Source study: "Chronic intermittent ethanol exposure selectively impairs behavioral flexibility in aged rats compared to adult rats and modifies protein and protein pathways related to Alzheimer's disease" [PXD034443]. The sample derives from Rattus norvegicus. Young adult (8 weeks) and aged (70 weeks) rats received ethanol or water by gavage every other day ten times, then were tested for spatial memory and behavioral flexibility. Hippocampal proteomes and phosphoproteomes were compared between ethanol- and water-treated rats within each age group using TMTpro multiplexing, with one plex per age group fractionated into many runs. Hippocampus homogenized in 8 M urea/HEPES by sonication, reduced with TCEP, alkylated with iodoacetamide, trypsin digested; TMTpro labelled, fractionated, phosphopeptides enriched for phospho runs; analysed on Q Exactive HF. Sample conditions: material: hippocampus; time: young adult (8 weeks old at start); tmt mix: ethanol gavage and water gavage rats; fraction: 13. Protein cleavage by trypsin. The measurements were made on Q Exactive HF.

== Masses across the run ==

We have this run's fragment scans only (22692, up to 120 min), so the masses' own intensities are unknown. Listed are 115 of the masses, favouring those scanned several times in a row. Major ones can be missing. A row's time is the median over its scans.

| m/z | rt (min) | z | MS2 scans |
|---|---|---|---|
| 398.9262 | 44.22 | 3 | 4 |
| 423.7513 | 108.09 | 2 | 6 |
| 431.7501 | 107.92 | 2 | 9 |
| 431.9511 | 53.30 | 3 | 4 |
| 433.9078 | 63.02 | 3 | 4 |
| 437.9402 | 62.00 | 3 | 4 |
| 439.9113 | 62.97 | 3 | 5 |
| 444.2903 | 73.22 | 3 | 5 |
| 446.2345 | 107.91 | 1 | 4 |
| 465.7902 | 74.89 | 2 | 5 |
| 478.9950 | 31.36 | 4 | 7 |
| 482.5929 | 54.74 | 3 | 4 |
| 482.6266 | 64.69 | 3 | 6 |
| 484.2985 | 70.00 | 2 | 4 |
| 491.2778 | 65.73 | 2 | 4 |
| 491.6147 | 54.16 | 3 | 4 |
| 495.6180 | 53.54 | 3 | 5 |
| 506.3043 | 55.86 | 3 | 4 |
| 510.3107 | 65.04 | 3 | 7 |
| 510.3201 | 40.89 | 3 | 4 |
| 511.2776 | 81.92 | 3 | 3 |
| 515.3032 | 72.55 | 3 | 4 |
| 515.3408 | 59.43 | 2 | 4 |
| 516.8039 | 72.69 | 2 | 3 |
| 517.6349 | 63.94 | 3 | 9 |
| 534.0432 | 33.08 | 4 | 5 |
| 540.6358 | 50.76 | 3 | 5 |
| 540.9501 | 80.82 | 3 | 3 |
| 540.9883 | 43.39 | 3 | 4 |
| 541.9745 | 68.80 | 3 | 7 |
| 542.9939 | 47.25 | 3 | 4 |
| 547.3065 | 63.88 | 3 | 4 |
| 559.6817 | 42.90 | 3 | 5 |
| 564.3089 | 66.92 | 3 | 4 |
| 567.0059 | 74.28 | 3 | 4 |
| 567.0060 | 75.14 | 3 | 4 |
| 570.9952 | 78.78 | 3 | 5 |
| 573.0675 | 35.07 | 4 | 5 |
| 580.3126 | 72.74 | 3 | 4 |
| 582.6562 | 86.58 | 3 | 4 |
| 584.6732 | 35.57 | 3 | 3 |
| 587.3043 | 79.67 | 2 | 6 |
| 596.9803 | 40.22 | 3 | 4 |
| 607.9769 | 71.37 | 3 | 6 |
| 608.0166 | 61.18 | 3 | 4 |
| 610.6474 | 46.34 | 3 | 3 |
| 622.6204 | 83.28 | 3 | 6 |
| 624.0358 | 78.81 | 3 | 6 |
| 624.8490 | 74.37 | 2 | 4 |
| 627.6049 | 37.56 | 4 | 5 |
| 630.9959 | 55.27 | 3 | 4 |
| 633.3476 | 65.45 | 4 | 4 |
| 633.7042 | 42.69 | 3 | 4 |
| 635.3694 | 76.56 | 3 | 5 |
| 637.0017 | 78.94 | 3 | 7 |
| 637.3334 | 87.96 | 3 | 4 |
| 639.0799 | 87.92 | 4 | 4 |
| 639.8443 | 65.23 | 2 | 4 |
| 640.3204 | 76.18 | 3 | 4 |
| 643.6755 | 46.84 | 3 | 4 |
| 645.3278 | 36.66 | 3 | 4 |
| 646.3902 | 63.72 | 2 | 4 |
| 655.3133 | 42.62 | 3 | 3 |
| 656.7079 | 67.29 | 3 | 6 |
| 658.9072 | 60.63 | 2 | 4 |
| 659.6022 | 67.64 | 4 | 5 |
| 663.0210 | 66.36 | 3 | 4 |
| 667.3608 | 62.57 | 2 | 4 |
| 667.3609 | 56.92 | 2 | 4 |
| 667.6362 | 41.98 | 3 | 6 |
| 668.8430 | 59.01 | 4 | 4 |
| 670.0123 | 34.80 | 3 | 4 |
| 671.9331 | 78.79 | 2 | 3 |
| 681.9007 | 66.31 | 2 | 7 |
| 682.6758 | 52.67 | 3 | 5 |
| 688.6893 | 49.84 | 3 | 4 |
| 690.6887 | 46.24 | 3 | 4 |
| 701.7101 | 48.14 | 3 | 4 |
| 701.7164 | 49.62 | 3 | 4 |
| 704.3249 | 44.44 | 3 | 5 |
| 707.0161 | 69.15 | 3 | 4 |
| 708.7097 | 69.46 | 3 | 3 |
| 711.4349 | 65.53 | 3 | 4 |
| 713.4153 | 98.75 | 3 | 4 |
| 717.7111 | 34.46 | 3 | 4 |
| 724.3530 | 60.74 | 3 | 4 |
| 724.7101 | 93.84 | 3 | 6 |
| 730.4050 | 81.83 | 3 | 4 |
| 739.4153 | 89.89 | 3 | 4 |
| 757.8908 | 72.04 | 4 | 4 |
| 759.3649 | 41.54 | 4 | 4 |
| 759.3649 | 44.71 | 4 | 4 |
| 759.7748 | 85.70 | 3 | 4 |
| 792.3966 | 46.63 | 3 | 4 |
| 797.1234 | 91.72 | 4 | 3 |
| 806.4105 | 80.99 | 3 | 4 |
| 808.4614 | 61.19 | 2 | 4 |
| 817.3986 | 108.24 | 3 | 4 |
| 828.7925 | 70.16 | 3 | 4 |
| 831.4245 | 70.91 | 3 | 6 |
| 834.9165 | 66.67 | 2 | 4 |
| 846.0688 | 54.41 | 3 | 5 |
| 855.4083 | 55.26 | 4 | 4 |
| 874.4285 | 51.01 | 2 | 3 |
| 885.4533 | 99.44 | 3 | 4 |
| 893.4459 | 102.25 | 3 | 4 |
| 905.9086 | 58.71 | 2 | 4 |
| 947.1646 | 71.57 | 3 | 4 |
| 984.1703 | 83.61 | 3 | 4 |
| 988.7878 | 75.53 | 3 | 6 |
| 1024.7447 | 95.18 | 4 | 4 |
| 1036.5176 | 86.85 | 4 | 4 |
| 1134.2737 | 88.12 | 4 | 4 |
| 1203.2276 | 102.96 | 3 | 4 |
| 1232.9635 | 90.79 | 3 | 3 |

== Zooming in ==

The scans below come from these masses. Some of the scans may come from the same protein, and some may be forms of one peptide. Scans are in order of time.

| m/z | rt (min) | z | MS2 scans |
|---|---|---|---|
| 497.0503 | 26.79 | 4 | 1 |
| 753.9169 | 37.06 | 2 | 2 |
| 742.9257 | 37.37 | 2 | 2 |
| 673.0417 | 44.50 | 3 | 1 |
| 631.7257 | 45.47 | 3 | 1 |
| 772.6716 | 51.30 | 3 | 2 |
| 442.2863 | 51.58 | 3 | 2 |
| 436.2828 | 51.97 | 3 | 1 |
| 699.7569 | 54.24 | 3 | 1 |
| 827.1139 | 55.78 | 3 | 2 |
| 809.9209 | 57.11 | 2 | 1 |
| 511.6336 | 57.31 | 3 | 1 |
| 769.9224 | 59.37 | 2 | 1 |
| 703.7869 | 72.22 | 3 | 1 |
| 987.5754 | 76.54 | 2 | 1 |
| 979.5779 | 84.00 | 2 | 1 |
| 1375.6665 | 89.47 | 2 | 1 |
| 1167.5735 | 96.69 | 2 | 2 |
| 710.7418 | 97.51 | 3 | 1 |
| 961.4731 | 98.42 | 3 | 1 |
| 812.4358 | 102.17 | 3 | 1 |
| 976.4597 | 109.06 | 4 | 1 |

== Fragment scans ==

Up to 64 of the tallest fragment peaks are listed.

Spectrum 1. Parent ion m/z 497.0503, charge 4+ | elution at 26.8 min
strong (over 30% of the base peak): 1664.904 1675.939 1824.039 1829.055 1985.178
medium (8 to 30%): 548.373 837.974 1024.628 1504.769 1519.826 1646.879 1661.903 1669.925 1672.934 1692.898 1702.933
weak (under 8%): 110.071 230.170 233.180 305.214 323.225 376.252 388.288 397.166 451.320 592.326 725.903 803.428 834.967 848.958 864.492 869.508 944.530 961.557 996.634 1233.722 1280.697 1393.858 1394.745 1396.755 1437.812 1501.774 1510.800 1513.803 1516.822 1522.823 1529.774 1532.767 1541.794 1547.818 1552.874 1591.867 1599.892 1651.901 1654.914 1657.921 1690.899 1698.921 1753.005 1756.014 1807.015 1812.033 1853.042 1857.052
Rank 1: [TMTpro]-ASEK[TMTpro]PC[Carbamidomethyl]RPK[TMTpro]
Certainty: probable, 90%
Source protein: Phosphatidylinositol transfer protein, cytoplasmic 1 (Pitpnc1, A0A8I6A182)
Fragment annotation:
mz,ion
1985.178,precursor
548.373,y2
1024.628,b4
305.214,intact tag
961.557,y5
1393.858,y6
592.326,b3
944.530,y5-NH3
451.320,y1
376.252,b1
996.634,a4
1437.812,b7

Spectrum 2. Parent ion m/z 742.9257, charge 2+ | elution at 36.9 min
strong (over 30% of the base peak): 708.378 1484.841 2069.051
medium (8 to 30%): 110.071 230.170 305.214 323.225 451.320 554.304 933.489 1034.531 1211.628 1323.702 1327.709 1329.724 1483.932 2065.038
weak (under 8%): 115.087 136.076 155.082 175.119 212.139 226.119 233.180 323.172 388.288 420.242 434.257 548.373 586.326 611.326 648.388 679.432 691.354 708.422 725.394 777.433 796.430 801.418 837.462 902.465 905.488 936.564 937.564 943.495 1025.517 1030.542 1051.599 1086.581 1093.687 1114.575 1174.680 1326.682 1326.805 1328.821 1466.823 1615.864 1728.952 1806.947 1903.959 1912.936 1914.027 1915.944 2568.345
Rank 1: [TMTpro]-ETIEQEK[TMTpro]
Certainty: probable, 90%
Source protein: Syntaxin-1B (Stx1b, A0A8I5Y9T5) (or a close relative)
Fragment annotation:
mz,ion
1484.841,precursor
451.320,y1
305.214,intact tag
1034.531,b6
434.257,b1
777.433,b4
837.462,y4
905.488,b5
708.422,y3
648.388,b3
1051.599,y6

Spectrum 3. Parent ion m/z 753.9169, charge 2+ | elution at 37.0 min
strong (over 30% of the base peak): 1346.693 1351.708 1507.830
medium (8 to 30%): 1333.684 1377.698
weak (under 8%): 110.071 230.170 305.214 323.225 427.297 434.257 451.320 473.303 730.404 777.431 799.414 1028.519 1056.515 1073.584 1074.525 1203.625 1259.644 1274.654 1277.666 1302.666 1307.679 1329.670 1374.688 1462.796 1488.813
Rank 1: [TMTpro]-ETIEQEK[TMTpro] with a sodium ion in place of a proton (+21.982 Da) (unlocalised)
Certainty: outside chance, 30%
Other contenders: something else, favoured, 70%
Source protein: Syntaxin-1B (Stx1b, A0A8I5Y9T5) (or a close relative), if the peptide is right
Fragment annotation:
mz,ion
730.404,y3
1056.515,b6
1073.584,y6
1028.519,a6
451.320,y1
305.214,intact tag
434.257,b1
777.431,b4

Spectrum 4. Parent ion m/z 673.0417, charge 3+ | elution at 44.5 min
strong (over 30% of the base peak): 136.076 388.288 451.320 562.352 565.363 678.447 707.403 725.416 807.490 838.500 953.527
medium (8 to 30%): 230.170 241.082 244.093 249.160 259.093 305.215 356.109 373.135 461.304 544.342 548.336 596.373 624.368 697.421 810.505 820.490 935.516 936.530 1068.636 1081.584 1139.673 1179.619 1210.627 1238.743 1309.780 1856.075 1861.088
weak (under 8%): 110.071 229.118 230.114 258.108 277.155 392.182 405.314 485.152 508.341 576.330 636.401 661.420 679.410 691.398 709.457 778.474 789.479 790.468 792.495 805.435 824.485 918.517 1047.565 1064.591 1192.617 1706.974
Rank 1: EK[TMTpro]YIDQEELNK[TMTpro]
Certainty: secure, 99%
Source protein: Heat shock protein HSP 90-alpha (Hsp90aa1, P82995) (or a close relative)
Fragment annotation:
mz,ion
565.363,y2
725.416,b3
562.352,b2
136.076,imm Y
678.447,y3
451.320,y1
707.403,b3-H2O
807.490,y4
953.527,b5
838.500,b4
305.215,intact tag
544.342,b2-H2O
936.530,y5
244.093,DQ internal
697.421,a3
820.490,b4-H2O
810.505,a4
249.160,YI-CO internal
548.336,y2-NH3
241.082,EE-H2O internal
373.135,DQE internal
935.516,b5-H2O
1179.619,y7
1210.627,b7
596.373,K[TMTpro]Y internal
1081.584,b6
259.093,EE internal
918.517,y5-H2O
1192.617,b7-H2O
258.108,QE internal
661.420,y3-NH3
789.479,y4-H2O
392.182,YID internal
1064.591,y6
229.118,ID internal
1047.565,y6-NH3
709.457,K[TMTpro]YI internal
790.468,y4-NH3
824.485,K[TMTpro]YID internal
277.155,YI internal
230.114,QE-CO internal

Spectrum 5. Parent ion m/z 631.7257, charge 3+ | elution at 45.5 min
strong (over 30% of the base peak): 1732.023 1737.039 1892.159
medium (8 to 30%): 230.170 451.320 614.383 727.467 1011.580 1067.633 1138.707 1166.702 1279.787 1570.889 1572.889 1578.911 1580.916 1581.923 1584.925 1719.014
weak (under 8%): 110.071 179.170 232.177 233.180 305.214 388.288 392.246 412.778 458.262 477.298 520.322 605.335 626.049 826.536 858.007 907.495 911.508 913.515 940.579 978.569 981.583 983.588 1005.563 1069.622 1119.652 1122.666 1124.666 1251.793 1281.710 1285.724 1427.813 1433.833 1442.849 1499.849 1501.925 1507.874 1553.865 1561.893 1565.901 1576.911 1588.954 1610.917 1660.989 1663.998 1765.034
Rank 1: [TMTpro]-SK[TMTpro]ENVLYK[TMTpro]
Certainty: secure, 99%
Source protein: 26S proteasome regulatory subunit 4 (Psmc1, P62193)
Fragment annotation:
mz,ion
1166.702,b5
1067.633,b4
1279.787,b6
614.383,y2
727.467,y3
1138.707,a5
451.320,y1
1442.849,b7
305.214,intact tag
940.579,y5
1251.793,a6
826.536,y4
1069.622,y6
477.298,b3++
626.049,precursor-NH3+++
1501.925,y7
392.246,b1
412.778,b2++

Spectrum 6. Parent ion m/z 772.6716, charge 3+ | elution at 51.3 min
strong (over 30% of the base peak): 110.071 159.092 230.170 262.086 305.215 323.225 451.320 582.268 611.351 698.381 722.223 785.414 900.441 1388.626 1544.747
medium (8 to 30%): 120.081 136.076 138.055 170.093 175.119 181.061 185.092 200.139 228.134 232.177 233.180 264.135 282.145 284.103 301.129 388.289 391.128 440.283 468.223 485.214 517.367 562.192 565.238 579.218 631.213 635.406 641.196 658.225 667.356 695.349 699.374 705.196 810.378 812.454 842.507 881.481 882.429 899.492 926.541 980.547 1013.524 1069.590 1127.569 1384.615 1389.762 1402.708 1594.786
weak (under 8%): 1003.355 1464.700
Rank 1: NM[Oxidation]EGNC[Carbamidomethyl]PPSWNIDSSC[Carbamidomethyl]K[TMTpro]
Certainty: secure, 99%
Source protein: Transferrin receptor protein 1 (Tfrc, Q99376)
Fragment annotation:
mz,ion
451.320,y1
900.441,y5
611.351,y2
159.092,imm W
785.414,y4
722.223,b6
698.381,y3
582.268,PPSWN internal
262.086,b2
305.215,intact tag
200.139,NI-CO internal
1594.786,y11
882.429,y5-H2O
695.349,PPSWNI internal
705.196,b6-NH3
1013.524,y6
562.192,b5
282.145,PPS internal
658.225,b6-CH4SO
301.129,WN internal
391.128,b3
485.214,PSWN internal
468.223,PPSW internal
264.135,PPS-H2O internal
1127.569,y7
228.134,NI internal
185.092,PS internal
1003.355,b9

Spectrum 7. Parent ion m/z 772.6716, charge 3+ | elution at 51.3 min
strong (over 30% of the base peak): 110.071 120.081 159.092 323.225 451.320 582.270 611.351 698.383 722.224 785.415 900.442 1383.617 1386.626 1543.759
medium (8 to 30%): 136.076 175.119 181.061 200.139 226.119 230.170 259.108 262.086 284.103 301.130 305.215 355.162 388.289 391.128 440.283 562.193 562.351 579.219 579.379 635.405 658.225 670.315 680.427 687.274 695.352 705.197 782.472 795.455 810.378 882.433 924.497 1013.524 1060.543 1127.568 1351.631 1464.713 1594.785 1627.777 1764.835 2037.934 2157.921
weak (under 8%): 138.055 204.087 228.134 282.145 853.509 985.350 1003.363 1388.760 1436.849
Same precursor as scan 6 and at about the same time. Shared peaks include that scan's y1, y2, y3, y4, y5, y6, y7 and y11.
Rank 1: NM[Oxidation]EGNC[Carbamidomethyl]PPSWNIDSSC[Carbamidomethyl]K[TMTpro]
Certainty: secure, 99%
Source protein: Transferrin receptor protein 1 (Tfrc, Q99376)
Fragment annotation:
mz,ion
451.320,y1
900.442,y5
611.351,y2
785.415,y4
722.224,b6
159.092,imm W
698.383,y3
582.270,PPSWN internal
1594.785,y11
305.215,intact tag
262.086,b2
695.352,PPSWNI internal
1013.524,y6
705.197,b6-NH3
391.128,b3
562.193,b5
658.225,b6-CH4SO
882.433,y5-H2O
1127.568,y7
1003.363,b9
282.145,PPS internal
985.350,b9-H2O

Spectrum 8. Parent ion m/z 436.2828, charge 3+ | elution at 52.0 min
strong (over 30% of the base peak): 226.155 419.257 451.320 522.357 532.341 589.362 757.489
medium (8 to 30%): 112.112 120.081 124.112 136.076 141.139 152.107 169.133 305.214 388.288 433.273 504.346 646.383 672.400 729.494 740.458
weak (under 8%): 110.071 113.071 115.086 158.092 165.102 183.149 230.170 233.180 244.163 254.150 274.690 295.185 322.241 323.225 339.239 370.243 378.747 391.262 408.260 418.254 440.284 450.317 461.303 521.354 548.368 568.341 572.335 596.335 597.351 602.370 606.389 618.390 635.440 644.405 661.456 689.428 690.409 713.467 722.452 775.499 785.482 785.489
Rank 1: [TMTpro]-NLGT[Dehydrated]IAK[TMTpro]
Certainty: probable, 85%
Other contenders: something else, outside chance, 15%
Source protein: Heat shock protein HSP 90-alpha (Hsp90aa1, P82995) (or a close relative)
Fragment annotation:
mz,ion
757.489,y5-H2O
522.357,y2
419.257,b1
451.320,y1
589.362,b3
532.341,b2
305.214,intact tag
504.346,a2
672.400,b4
775.499,y5
391.262,a1
785.482,b5
635.440,y3
644.405,a4
572.335,b3-NH3
254.150,LGT[Dehydrated] internal

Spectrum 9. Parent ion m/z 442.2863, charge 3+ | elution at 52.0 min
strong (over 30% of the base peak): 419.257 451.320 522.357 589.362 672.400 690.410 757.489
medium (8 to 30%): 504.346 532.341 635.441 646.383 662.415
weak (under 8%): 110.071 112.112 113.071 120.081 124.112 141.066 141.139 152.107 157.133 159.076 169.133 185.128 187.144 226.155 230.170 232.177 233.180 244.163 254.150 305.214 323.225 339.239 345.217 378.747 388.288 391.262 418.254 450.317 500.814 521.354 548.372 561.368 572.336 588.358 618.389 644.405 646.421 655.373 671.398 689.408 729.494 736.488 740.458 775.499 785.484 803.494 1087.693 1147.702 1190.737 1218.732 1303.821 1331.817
Compared with scan 8, this peptide measures about 18.01 Da heavier. The peaks in common include that scan's b1, b2, b3, y1, y2 and y3. Shifted by that mass: that scan's b4 to 690.410, b5 to 803.494.
Rank 1: [TMTpro]-NLGTIAK[TMTpro]
Certainty: secure, 99%
Source protein: Heat shock protein HSP 90-alpha (Hsp90aa1, P82995) (or a close relative)
Fragment annotation:
mz,ion
522.357,y2
451.320,y1
690.410,b4
419.257,b1
589.362,b3
672.400,b4-H2O
532.341,b2
662.415,a4
635.441,y3
504.346,a2
305.214,intact tag
141.066,GT-H2O internal
391.262,a1
157.133,IA-CO internal
775.499,y5-H2O
736.488,y4
159.076,GT internal
785.484,b5-H2O
185.128,IA internal
803.494,b5
572.336,b3-NH3
561.368,a3

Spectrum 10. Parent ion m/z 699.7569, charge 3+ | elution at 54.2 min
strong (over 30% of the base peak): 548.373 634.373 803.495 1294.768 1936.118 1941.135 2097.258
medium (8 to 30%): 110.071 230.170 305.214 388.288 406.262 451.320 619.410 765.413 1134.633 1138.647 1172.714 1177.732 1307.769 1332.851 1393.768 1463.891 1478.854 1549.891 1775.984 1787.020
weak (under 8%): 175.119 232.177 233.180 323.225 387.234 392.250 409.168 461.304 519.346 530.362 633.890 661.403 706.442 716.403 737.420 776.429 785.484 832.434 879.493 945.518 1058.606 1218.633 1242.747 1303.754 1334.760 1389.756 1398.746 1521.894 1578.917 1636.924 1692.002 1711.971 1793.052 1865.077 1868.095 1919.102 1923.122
Rank 1: [TMTpro]-TIDMPK[TMTpro]PSAPK[TMTpro]
Certainty: secure, 99%
Source protein: Testis expressed 2 (Tex2, G3V9L1)
Fragment annotation:
mz,ion
2097.258,precursor
803.495,y5
548.373,y2
634.373,b3
1294.768,b6
1332.851,y7
765.413,b4
1463.891,y8
305.214,intact tag
1549.891,b9
451.320,y1
406.262,b1
619.410,y3
1478.854,b8
785.484,y5-H2O
519.346,b2
530.362,y2-H2O
1521.894,a9
661.403,MPK[TMTpro] internal
706.442,y4
1578.917,y9
737.420,a4
1692.002,y10
776.429,DMPK[TMTpro] internal

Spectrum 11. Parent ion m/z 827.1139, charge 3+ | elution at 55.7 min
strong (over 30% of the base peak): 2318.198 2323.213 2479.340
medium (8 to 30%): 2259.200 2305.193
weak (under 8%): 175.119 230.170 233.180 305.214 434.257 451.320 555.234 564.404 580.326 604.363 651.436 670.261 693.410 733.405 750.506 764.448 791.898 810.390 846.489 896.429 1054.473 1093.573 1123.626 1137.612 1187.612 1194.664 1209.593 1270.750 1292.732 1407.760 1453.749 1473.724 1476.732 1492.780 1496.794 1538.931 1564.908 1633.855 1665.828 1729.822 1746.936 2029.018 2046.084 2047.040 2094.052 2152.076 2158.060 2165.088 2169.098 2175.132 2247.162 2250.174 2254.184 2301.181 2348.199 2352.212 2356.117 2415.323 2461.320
Rank 1: [TMTpro]-EGLELPEDEEEK[TMTpro]K[TMTpro] with a sodium ion in place of a proton (+21.982 Da); the site is not settled
Certainty: uncertain, 40%
Other contenders: something else, uncertain, 60%
Source protein: Heat shock protein HSP 90-alpha (Hsp90aa1, P82995) (or a close relative), if the peptide is right
Fragment annotation:
mz,ion
2479.340,precursor
1633.855,y8
733.405,b4
451.320,y1
1292.732,y5
2046.084,y12
846.489,b5
305.214,intact tag
1407.760,y6
1746.936,y9
434.257,b1
1187.612,b8
2029.018,b12
604.363,b3

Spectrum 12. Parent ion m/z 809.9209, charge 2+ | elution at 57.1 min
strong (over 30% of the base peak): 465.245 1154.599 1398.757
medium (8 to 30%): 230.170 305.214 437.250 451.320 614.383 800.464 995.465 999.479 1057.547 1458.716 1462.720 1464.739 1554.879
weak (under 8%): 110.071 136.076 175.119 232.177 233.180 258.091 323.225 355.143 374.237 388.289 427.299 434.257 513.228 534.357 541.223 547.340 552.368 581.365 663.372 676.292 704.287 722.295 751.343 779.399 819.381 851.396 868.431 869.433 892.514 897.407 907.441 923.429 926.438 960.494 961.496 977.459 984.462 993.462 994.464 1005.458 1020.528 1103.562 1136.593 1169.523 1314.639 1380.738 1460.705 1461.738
Rank 1: [TMTpro]-C[Carbamidomethyl]PPC[Carbamidomethyl]WYK[TMTpro]
Certainty: secure, 99%
Source protein: Sodium channel protein type 2 subunit alpha (Scn2a, P04775) (or a close relative)
Fragment annotation:
mz,ion
1154.599,y6
465.245,b1
1057.547,y5
451.320,y1
437.250,a1
614.383,y2
305.214,intact tag
800.464,y3
704.287,PPC[Carbamidomethyl]WY internal
355.143,PPC[Carbamidomethyl] internal
819.381,b4
541.223,PPC[Carbamidomethyl]W internal
960.494,y4
258.091,PC[Carbamidomethyl] internal
1005.458,b5
136.076,imm Y

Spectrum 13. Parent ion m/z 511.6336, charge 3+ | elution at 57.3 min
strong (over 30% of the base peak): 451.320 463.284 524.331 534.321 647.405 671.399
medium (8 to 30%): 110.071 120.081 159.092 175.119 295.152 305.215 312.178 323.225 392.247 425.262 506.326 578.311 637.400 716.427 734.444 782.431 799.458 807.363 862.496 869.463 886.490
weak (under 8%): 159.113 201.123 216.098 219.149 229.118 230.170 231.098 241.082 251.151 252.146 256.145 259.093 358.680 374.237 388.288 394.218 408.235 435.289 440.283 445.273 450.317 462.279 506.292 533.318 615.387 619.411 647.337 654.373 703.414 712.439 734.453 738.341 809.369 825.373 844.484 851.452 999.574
Rank 1: [TMTpro]-SAALSQFVIHR
Certainty: secure, 99%
Source protein: Phospholipid-transporting ATPase (Atp9a, A0A8I6GI47)
Fragment annotation:
mz,ion
534.321,b3
671.399,y5
463.284,b2
647.405,b4
524.331,y4
120.081,imm F
886.490,y7
110.071,imm H
425.262,y3
175.119,y1
799.458,y6
734.444,b5
782.431,y6-NH3
392.247,b1
716.427,b5-H2O
312.178,y2
506.326,a3
862.496,b6
869.463,y7-NH3
305.215,intact tag
295.152,y2-NH3
216.098,SQ internal
844.484,b6-H2O
619.411,a4
435.289,a2
445.273,b2-H2O
201.123,LS internal
408.235,y3-NH3
654.373,y5-NH3
999.574,y8
251.151,IH internal

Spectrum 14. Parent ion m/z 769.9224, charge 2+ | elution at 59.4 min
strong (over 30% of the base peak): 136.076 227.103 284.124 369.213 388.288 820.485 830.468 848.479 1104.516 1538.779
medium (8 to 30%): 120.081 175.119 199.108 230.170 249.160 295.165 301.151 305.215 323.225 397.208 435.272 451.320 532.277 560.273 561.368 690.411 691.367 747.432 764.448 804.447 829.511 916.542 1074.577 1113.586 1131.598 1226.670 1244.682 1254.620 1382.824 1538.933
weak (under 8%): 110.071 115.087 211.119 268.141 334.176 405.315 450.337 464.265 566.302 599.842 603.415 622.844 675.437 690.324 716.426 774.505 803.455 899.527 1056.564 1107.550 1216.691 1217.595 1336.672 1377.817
Rank 1: K[TMTpro]QEGTPEGLYL
Certainty: probable, 90%
Source protein: 26S proteasome regulatory subunit 4 (Psmc1, P62193)
Fragment annotation:
mz,ion
848.479,b5
284.124,PEG internal
136.076,imm Y
820.485,a5
830.468,b5-H2O
561.368,b2
295.165,y2
397.208,PEGL internal
1113.586,b8-H2O
305.215,intact tag
690.411,b3
747.432,b4
691.367,y6
1226.670,b9-H2O
1131.598,b8
560.273,PEGLY internal
1244.682,b9
1074.577,b7
1056.564,b7-H2O
1216.691,a9
566.302,b8++
464.265,b6-H2O++
405.315,a1
622.844,b9++
334.176,GLY internal

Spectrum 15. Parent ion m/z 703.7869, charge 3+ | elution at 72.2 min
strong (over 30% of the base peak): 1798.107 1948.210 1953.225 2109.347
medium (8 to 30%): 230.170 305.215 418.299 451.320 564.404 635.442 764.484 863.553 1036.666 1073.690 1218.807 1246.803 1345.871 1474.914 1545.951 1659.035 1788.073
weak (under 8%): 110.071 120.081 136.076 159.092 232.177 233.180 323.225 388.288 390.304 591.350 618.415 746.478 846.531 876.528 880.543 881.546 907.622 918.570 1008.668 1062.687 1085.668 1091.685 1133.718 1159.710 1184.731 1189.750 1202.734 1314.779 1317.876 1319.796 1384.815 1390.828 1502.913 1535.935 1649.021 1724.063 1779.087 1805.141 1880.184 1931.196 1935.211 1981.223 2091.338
Rank 1: [TMTpro]-LGK[TMTpro]EPLVEALK[TMTpro]
Certainty: secure, 99%
Source protein: Testis expressed 2 (Tex2, G3V9L1)
Fragment annotation:
mz,ion
2109.347,precursor
1036.666,b4
451.320,y1
1474.914,b8
1246.803,b6
1073.690,y7
1545.951,b9
764.484,y4
635.442,y3
1345.871,b7
1218.807,a6
564.404,y2
863.553,y5
418.299,b1
305.215,intact tag
1659.035,b10
846.531,y10++
1008.668,a4
1133.718,b5
907.622,b3
746.478,y4-H2O
1184.731,y8-H2O
1317.876,a7
390.304,a1
618.415,y3-NH3
1202.734,y8

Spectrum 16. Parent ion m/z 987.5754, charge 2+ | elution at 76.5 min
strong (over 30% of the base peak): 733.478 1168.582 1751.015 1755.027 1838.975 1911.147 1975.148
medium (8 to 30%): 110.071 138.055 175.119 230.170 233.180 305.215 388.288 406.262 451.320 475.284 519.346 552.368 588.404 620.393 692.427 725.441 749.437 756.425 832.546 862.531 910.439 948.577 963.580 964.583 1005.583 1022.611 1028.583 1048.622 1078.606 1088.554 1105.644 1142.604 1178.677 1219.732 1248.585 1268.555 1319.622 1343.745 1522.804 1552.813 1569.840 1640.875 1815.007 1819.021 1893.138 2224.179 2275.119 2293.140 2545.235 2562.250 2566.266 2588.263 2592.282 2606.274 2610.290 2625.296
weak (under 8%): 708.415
Rank 1: [TMTpro]-TLTIVDTGIGM[Oxidation]TK[TMTpro]
Certainty: uncertain, 50%
Other contenders: [TMTpro]-TLTLVDTGIGM[Oxidation]TK[TMTpro], uncertain, 50%
Leucine and isoleucine cannot be told apart here.
Source protein: Heat shock protein HSP 90-alpha (Hsp90aa1, P82995) (or a close relative)
Fragment annotation for the first candidate:
mz,ion
733.478,b4
620.393,b3
451.320,y1
832.546,b5
406.262,b1
692.427,y4-CH4SO
305.215,intact tag
1078.606,y8-CH4SO
1105.644,b8
519.346,b2
756.425,y4
552.368,y2
862.531,y6-CH4SO
1142.604,y8
1048.622,b7
963.580,y7-CH4SO

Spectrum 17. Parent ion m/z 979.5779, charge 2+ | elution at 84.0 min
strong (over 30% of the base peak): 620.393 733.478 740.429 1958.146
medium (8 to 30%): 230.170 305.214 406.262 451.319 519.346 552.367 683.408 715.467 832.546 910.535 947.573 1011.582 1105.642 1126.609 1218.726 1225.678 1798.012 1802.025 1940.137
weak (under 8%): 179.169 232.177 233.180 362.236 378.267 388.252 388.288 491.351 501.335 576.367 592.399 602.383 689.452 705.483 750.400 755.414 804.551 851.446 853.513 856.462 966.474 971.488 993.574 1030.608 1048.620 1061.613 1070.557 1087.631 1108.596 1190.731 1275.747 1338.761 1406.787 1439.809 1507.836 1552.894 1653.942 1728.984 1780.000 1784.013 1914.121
Rank 1: [TMTpro]-TLTIVDTGIGMTK[TMTpro]
Certainty: uncertain, 50%
Other contenders: [TMTpro]-TLTLVDTGIGMTK[TMTpro], uncertain, 50%
Leucine and isoleucine cannot be told apart here.
Source protein: Heat shock protein HSP 90-alpha (Hsp90aa1, P82995) (or a close relative)
Fragment annotation for the first candidate:
mz,ion
1958.146,precursor
740.429,y4
733.478,b4
620.393,b3
947.573,b6
832.546,b5
1011.582,y7
406.262,b1
451.319,y1
552.367,y2
1126.609,y8
519.346,b2
910.535,y6
1105.642,b8
1225.678,y9
1218.726,b9
305.214,intact tag
683.408,y3
715.467,b4-H2O
1048.620,b7
853.513,y5
1275.747,b10
705.483,a4
1338.761,y10
602.383,b3-H2O
1439.809,y11
1087.631,b8-H2O
491.351,a2
1406.787,b11
378.267,a1
1552.894,y12
804.551,a5
501.335,b2-H2O
1190.731,a9
592.399,a3
1108.596,y8-H2O
1507.836,b12
993.574,y7-H2O
1030.608,b7-H2O

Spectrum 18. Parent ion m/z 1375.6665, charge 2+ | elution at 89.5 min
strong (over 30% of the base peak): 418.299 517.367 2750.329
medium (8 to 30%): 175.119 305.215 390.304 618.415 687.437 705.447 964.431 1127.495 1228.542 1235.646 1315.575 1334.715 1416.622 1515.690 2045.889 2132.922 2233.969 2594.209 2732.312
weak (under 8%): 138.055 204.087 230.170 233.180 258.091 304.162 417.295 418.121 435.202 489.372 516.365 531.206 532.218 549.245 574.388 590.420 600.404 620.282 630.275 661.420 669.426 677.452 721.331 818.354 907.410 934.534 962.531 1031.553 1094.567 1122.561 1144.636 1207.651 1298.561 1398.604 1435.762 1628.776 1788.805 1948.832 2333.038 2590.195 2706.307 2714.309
Rank 1: [TMTpro]-LVTSPC[Carbamidomethyl]C[Carbamidomethyl]IVTSTYGWTANMER
Certainty: secure, 99%
Source protein: Heat shock protein HSP 90-alpha (Hsp90aa1, P82995)
Fragment annotation:
mz,ion
2750.329,precursor
418.299,b1
517.367,b2
705.447,b4
2045.889,y17
618.415,b3
1416.622,y12
1515.690,y13
390.304,a1
1315.575,y11
964.431,y8
2233.969,y19
687.437,b4-H2O
305.215,intact tag
2132.922,y18
1334.715,b9
1127.495,y9
1235.646,b8
175.119,y1
1228.542,y10
721.331,y6
1122.561,b7
677.452,a4
2333.038,y20
1788.805,y15
1628.776,y14
489.372,a2
620.282,y5
1435.762,b10
962.531,b6
907.410,y7
600.404,b3-H2O
1094.567,a7
549.245,y4
418.121,PC[Carbamidomethyl]C[Carbamidomethyl] internal
532.218,y4-NH3
1948.832,y16
1207.651,a8
630.275,PC[Carbamidomethyl]C[Carbamidomethyl]IV internal
435.202,y3
531.206,PC[Carbamidomethyl]C[Carbamidomethyl]I internal
590.420,a3
934.534,a6
304.162,y2
1398.604,y12-H2O
258.091,PC[Carbamidomethyl] internal

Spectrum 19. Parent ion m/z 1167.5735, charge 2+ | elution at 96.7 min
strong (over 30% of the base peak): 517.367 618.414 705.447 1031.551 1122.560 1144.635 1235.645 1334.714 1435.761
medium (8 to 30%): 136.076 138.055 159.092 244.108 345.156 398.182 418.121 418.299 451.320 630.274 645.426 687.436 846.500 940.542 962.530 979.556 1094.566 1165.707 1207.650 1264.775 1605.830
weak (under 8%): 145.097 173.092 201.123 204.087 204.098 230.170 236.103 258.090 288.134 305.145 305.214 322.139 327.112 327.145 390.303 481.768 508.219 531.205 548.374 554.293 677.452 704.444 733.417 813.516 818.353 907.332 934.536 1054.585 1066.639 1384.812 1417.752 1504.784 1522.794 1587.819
Against scan 18, the neutral mass is about 416.19 Da lighter. The peaks in common include that scan's b2, b3, b4, b6, b7, b8, b9 and b10. Moved by the same mass: scan 18's y5 to 204.098 (y2 here), y6 to 305.145 (y3 here).
Rank 1: [TMTpro]-LVTSPC[Carbamidomethyl]C[Carbamidomethyl]IVTSTYGWTAN
Certainty: secure, 99%
Source protein: Heat shock protein HSP 90-alpha (Hsp90aa1, P82995)
Fragment annotation:
mz,ion
705.447,b4
1235.645,b8
1334.714,b9
1122.560,b7
1435.761,b10
618.414,b3
517.367,b2
418.299,b1
962.530,b6
159.092,imm W
687.436,b4-H2O
1207.650,a8
136.076,imm Y
1094.566,a7
1605.830,b12-H2O
244.108,GW internal
345.156,GWT internal
630.274,PC[Carbamidomethyl]C[Carbamidomethyl]IV internal
418.121,PC[Carbamidomethyl]C[Carbamidomethyl] internal
327.145,GWT-H2O internal
305.145,y3
531.205,PC[Carbamidomethyl]C[Carbamidomethyl]I internal
390.303,a1
1504.784,b11-H2O
173.092,TA internal
204.098,y2
934.536,a6
305.214,intact tag
288.134,WT internal
677.452,a4
1522.794,b11
1417.752,b10-H2O
322.139,TYG internal
201.123,VT internal
258.090,PC[Carbamidomethyl] internal
145.097,TA-CO internal
508.219,TYGW internal

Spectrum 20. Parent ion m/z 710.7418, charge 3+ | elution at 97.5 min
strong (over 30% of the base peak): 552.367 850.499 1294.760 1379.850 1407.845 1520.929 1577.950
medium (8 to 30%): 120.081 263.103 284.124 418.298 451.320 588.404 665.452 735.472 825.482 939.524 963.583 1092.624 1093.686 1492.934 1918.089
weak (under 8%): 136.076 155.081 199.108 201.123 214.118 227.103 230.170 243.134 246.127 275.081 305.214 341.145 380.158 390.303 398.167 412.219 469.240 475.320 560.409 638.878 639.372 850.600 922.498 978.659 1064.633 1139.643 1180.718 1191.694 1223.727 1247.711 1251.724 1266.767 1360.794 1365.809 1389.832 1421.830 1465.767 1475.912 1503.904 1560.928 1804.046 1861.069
Rank 1: [TMTpro]-IGLFDLEVNC[Carbamidomethyl]LTK[TMTpro]
Certainty: secure, 99%
Source protein: Phospholipid-transporting ATPase (Atp9a, A0A8I6GI47)
Fragment annotation:
mz,ion
850.499,b5
552.367,y2
1092.624,b7
588.404,b3
451.320,y1
963.583,b6
665.452,y3
735.472,b4
418.298,b1
120.081,imm F
939.524,y5
825.482,y4
475.320,b2
1465.767,b10
1191.694,b8
305.214,intact tag
1064.633,a7
922.498,y5-NH3
390.303,a1
560.409,a3

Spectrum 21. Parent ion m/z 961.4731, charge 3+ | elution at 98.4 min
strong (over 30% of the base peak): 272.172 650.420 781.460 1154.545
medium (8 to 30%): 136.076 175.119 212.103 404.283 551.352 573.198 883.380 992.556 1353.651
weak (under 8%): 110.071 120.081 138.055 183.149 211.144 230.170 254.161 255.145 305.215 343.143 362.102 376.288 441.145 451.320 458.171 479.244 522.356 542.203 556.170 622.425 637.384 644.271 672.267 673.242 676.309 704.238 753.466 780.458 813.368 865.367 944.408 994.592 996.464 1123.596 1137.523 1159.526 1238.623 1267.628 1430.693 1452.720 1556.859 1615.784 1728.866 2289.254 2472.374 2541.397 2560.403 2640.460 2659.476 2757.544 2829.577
Rank 1: [TMTpro]-VFVMPNMDDVYIPIMHSAMDPR
Certainty: secure, 99%
Source protein: Testis expressed 2 (Tex2, G3V9L1)
Fragment annotation:
mz,ion
272.172,y2
781.460,b4
1154.545,y10
650.420,b3
573.198,PNMDD internal
1353.651,b9
551.352,b2
992.556,b6
404.283,b1
175.119,y1
136.076,imm Y
212.103,PN internal
458.171,PNMD internal
1452.720,b10
1430.693,y12
1123.596,b7
1267.628,y11
1615.784,b11
110.071,imm H
255.145,y2-NH3
753.466,a4
813.368,y7
944.408,y8
120.081,imm F
343.143,MPN internal
622.425,a3
305.215,intact tag
376.288,a1
676.309,y6
183.149,IP-CO internal
211.144,IP internal
479.244,PIMH internal
362.102,MDD internal
1728.866,b12
254.161,y2-H2O
1137.523,y10-NH3
672.267,PNMDDV internal
1238.623,b8

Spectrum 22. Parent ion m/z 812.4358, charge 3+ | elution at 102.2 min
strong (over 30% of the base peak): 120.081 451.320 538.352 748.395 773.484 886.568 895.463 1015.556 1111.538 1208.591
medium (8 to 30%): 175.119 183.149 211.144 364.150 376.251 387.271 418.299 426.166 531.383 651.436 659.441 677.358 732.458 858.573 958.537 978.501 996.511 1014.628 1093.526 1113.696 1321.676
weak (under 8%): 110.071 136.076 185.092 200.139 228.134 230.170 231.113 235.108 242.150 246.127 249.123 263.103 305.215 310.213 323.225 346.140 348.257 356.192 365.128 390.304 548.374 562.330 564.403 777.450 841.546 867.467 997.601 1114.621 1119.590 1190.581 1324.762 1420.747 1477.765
Rank 1: [TMTpro]-AWDAFTDPLVGFC[Carbamidomethyl]ISK[TMTpro]
Certainty: secure, 99%
Source protein: Sodium-dependent lysophosphatidylcholine symporter 1 (Mfsd2a, F7F9H0)
Fragment annotation:
mz,ion
1111.538,b7
538.352,y2
120.081,imm F
748.395,b4
1015.556,y6
451.320,y1
895.463,b5
1208.591,b8
677.358,b3
651.436,y3
1093.526,b7-H2O
996.511,b6
183.149,PL-CO internal
978.501,b6-H2O
1321.676,b9
211.144,PL internal
376.251,b1
958.537,y5
364.150,FTD internal
249.123,FT internal
1114.621,y7
305.215,intact tag
365.128,GFC[Carbamidomethyl] internal
1420.747,b10
1477.765,b11
348.257,a1
346.140,FTD-H2O internal
562.330,b2
1190.581,b8-H2O
1324.762,y9
867.467,a5
231.113,FT-H2O internal
310.213,PLV internal

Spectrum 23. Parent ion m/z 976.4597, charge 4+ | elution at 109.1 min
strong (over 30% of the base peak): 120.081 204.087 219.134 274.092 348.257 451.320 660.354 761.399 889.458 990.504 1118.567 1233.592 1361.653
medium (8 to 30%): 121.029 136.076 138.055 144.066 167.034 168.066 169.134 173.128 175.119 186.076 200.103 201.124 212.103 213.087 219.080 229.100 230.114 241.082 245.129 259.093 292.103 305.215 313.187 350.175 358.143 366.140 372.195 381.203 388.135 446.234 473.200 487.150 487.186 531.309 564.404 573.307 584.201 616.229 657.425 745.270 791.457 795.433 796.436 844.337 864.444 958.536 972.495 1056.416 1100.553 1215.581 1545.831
Rank 1: [TMTpro]-PEETQTQDQPMEEEEVETFAFQAEIAQLMSL
Certainty: probable, 90%
Source protein: Heat shock protein HSP 90-alpha (Hsp90aa1, P82995)
Fragment annotation:
mz,ion
1361.653,b9
889.458,b5
120.081,imm F
660.354,b3
1233.592,b8
761.399,b4
219.134,y2
990.504,b6
1118.567,b7
972.495,b6-H2O
745.270,PMEEEE internal
531.309,b2
313.187,IAQ internal
200.103,QA internal
358.143,PME internal
1215.581,b8-H2O
230.114,TQ internal
201.124,y2-H2O
259.093,EE internal
219.080,MS internal
616.229,PMEEE internal
1100.553,b7-H2O
241.082,EE-H2O internal
487.186,PMEE internal
388.135,EEE internal
212.103,TQ-H2O internal
305.215,intact tag
573.307,y5-H2O
473.200,QTQD internal
350.175,y3
229.100,PM internal

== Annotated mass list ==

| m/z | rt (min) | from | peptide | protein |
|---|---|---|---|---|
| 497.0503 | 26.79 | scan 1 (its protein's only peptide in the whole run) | [TMTpro]-ASEK[TMTpro]PC[Carbamidomethyl]RPK[TMTpro] | Pitpnc1 (rests on one peptide) |
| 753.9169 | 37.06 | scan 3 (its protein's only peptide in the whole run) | [TMTpro]-ETIEQEK[TMTpro] + a sodium ion in place of a proton (+21.982 Da) (site open) (only a guess) | Stx1b (or a close relative), if the peptide is right (rests on one peptide) |
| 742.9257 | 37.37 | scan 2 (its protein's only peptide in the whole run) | [TMTpro]-ETIEQEK[TMTpro] | Stx1b (or a close relative) (rests on one peptide) |
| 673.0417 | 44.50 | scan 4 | EK[TMTpro]YIDQEELNK[TMTpro] | Hsp90aa1 (or a close relative) |
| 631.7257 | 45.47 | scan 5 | [TMTpro]-SK[TMTpro]ENVLYK[TMTpro] | Psmc1 |
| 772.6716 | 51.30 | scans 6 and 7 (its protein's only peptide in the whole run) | NM[Oxidation]EGNC[Carbamidomethyl]PPSWNIDSSC[Carbamidomethyl]K[TMTpro] | Tfrc (rests on one peptide) |
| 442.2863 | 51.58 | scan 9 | [TMTpro]-NLGTIAK[TMTpro] | Hsp90aa1 (or a close relative) |
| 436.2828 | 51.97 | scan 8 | [TMTpro]-NLGT[Dehydrated]IAK[TMTpro] | Hsp90aa1 (or a close relative) |
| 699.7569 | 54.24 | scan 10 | [TMTpro]-TIDMPK[TMTpro]PSAPK[TMTpro] | Tex2 |
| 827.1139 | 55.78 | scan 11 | [TMTpro]-EGLELPEDEEEK[TMTpro]K[TMTpro] + a sodium ion in place of a proton (+21.982 Da) (site open) (only a guess) | Hsp90aa1 (or a close relative), if the peptide is right |
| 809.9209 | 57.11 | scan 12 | [TMTpro]-C[Carbamidomethyl]PPC[Carbamidomethyl]WYK[TMTpro] | Scn2a (or a close relative) |
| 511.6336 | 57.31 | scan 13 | [TMTpro]-SAALSQFVIHR | Atp9a |
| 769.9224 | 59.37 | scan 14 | K[TMTpro]QEGTPEGLYL | Psmc1 |
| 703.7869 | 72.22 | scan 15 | [TMTpro]-LGK[TMTpro]EPLVEALK[TMTpro] | Tex2 |
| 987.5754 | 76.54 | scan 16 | [TMTpro]-TLTIVDTGIGM[Oxidation]TK[TMTpro] (I or L uncertain) | Hsp90aa1 (or a close relative) |
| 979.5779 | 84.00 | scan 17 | [TMTpro]-TLTIVDTGIGMTK[TMTpro] (I or L uncertain) | Hsp90aa1 (or a close relative) |
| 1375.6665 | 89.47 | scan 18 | [TMTpro]-LVTSPC[Carbamidomethyl]C[Carbamidomethyl]IVTSTYGWTANMER | Hsp90aa1 |
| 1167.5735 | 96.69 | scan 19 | [TMTpro]-LVTSPC[Carbamidomethyl]C[Carbamidomethyl]IVTSTYGWTAN | Hsp90aa1 |
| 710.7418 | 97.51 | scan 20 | [TMTpro]-IGLFDLEVNC[Carbamidomethyl]LTK[TMTpro] | Atp9a |
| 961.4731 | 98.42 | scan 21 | [TMTpro]-VFVMPNMDDVYIPIMHSAMDPR | Tex2 |
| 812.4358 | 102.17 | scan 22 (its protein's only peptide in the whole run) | [TMTpro]-AWDAFTDPLVGFC[Carbamidomethyl]ISK[TMTpro] | Mfsd2a (rests on one peptide) |
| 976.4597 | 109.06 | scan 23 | [TMTpro]-PEETQTQDQPMEEEEVETFAFQAEIAQLMSL | Hsp90aa1 |

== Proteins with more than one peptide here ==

- Scans 4, 8, 9, 16, 17, 18, 19 and 23: 6 peptides of Heat shock protein HSP 90-alpha (Hsp90aa1, P82995). These scans cover residues 2-32, 88-100, 106-112, 283-293 and 593-613 of its 733 residues. 3 of the peptides could also come from a close relative. Scan 11 may belong here too.
- Scans 5 and 14: 2 peptides of 26S proteasome regulatory subunit 4 (Psmc1, P62193). These scans cover residues 422-440 of its 440 residues.
- Scans 10, 15 and 21: 3 peptides of Testis expressed 2 (Tex2, G3V9L1). These scans cover residues 12-22, 914-924 and 1086-1107 of its 1122 residues.
- Scans 13 and 20: 2 peptides of Phospholipid-transporting ATPase (Atp9a, A0A8I6GI47). These scans cover residues 351-363 and 897-907 of its 1105 residues.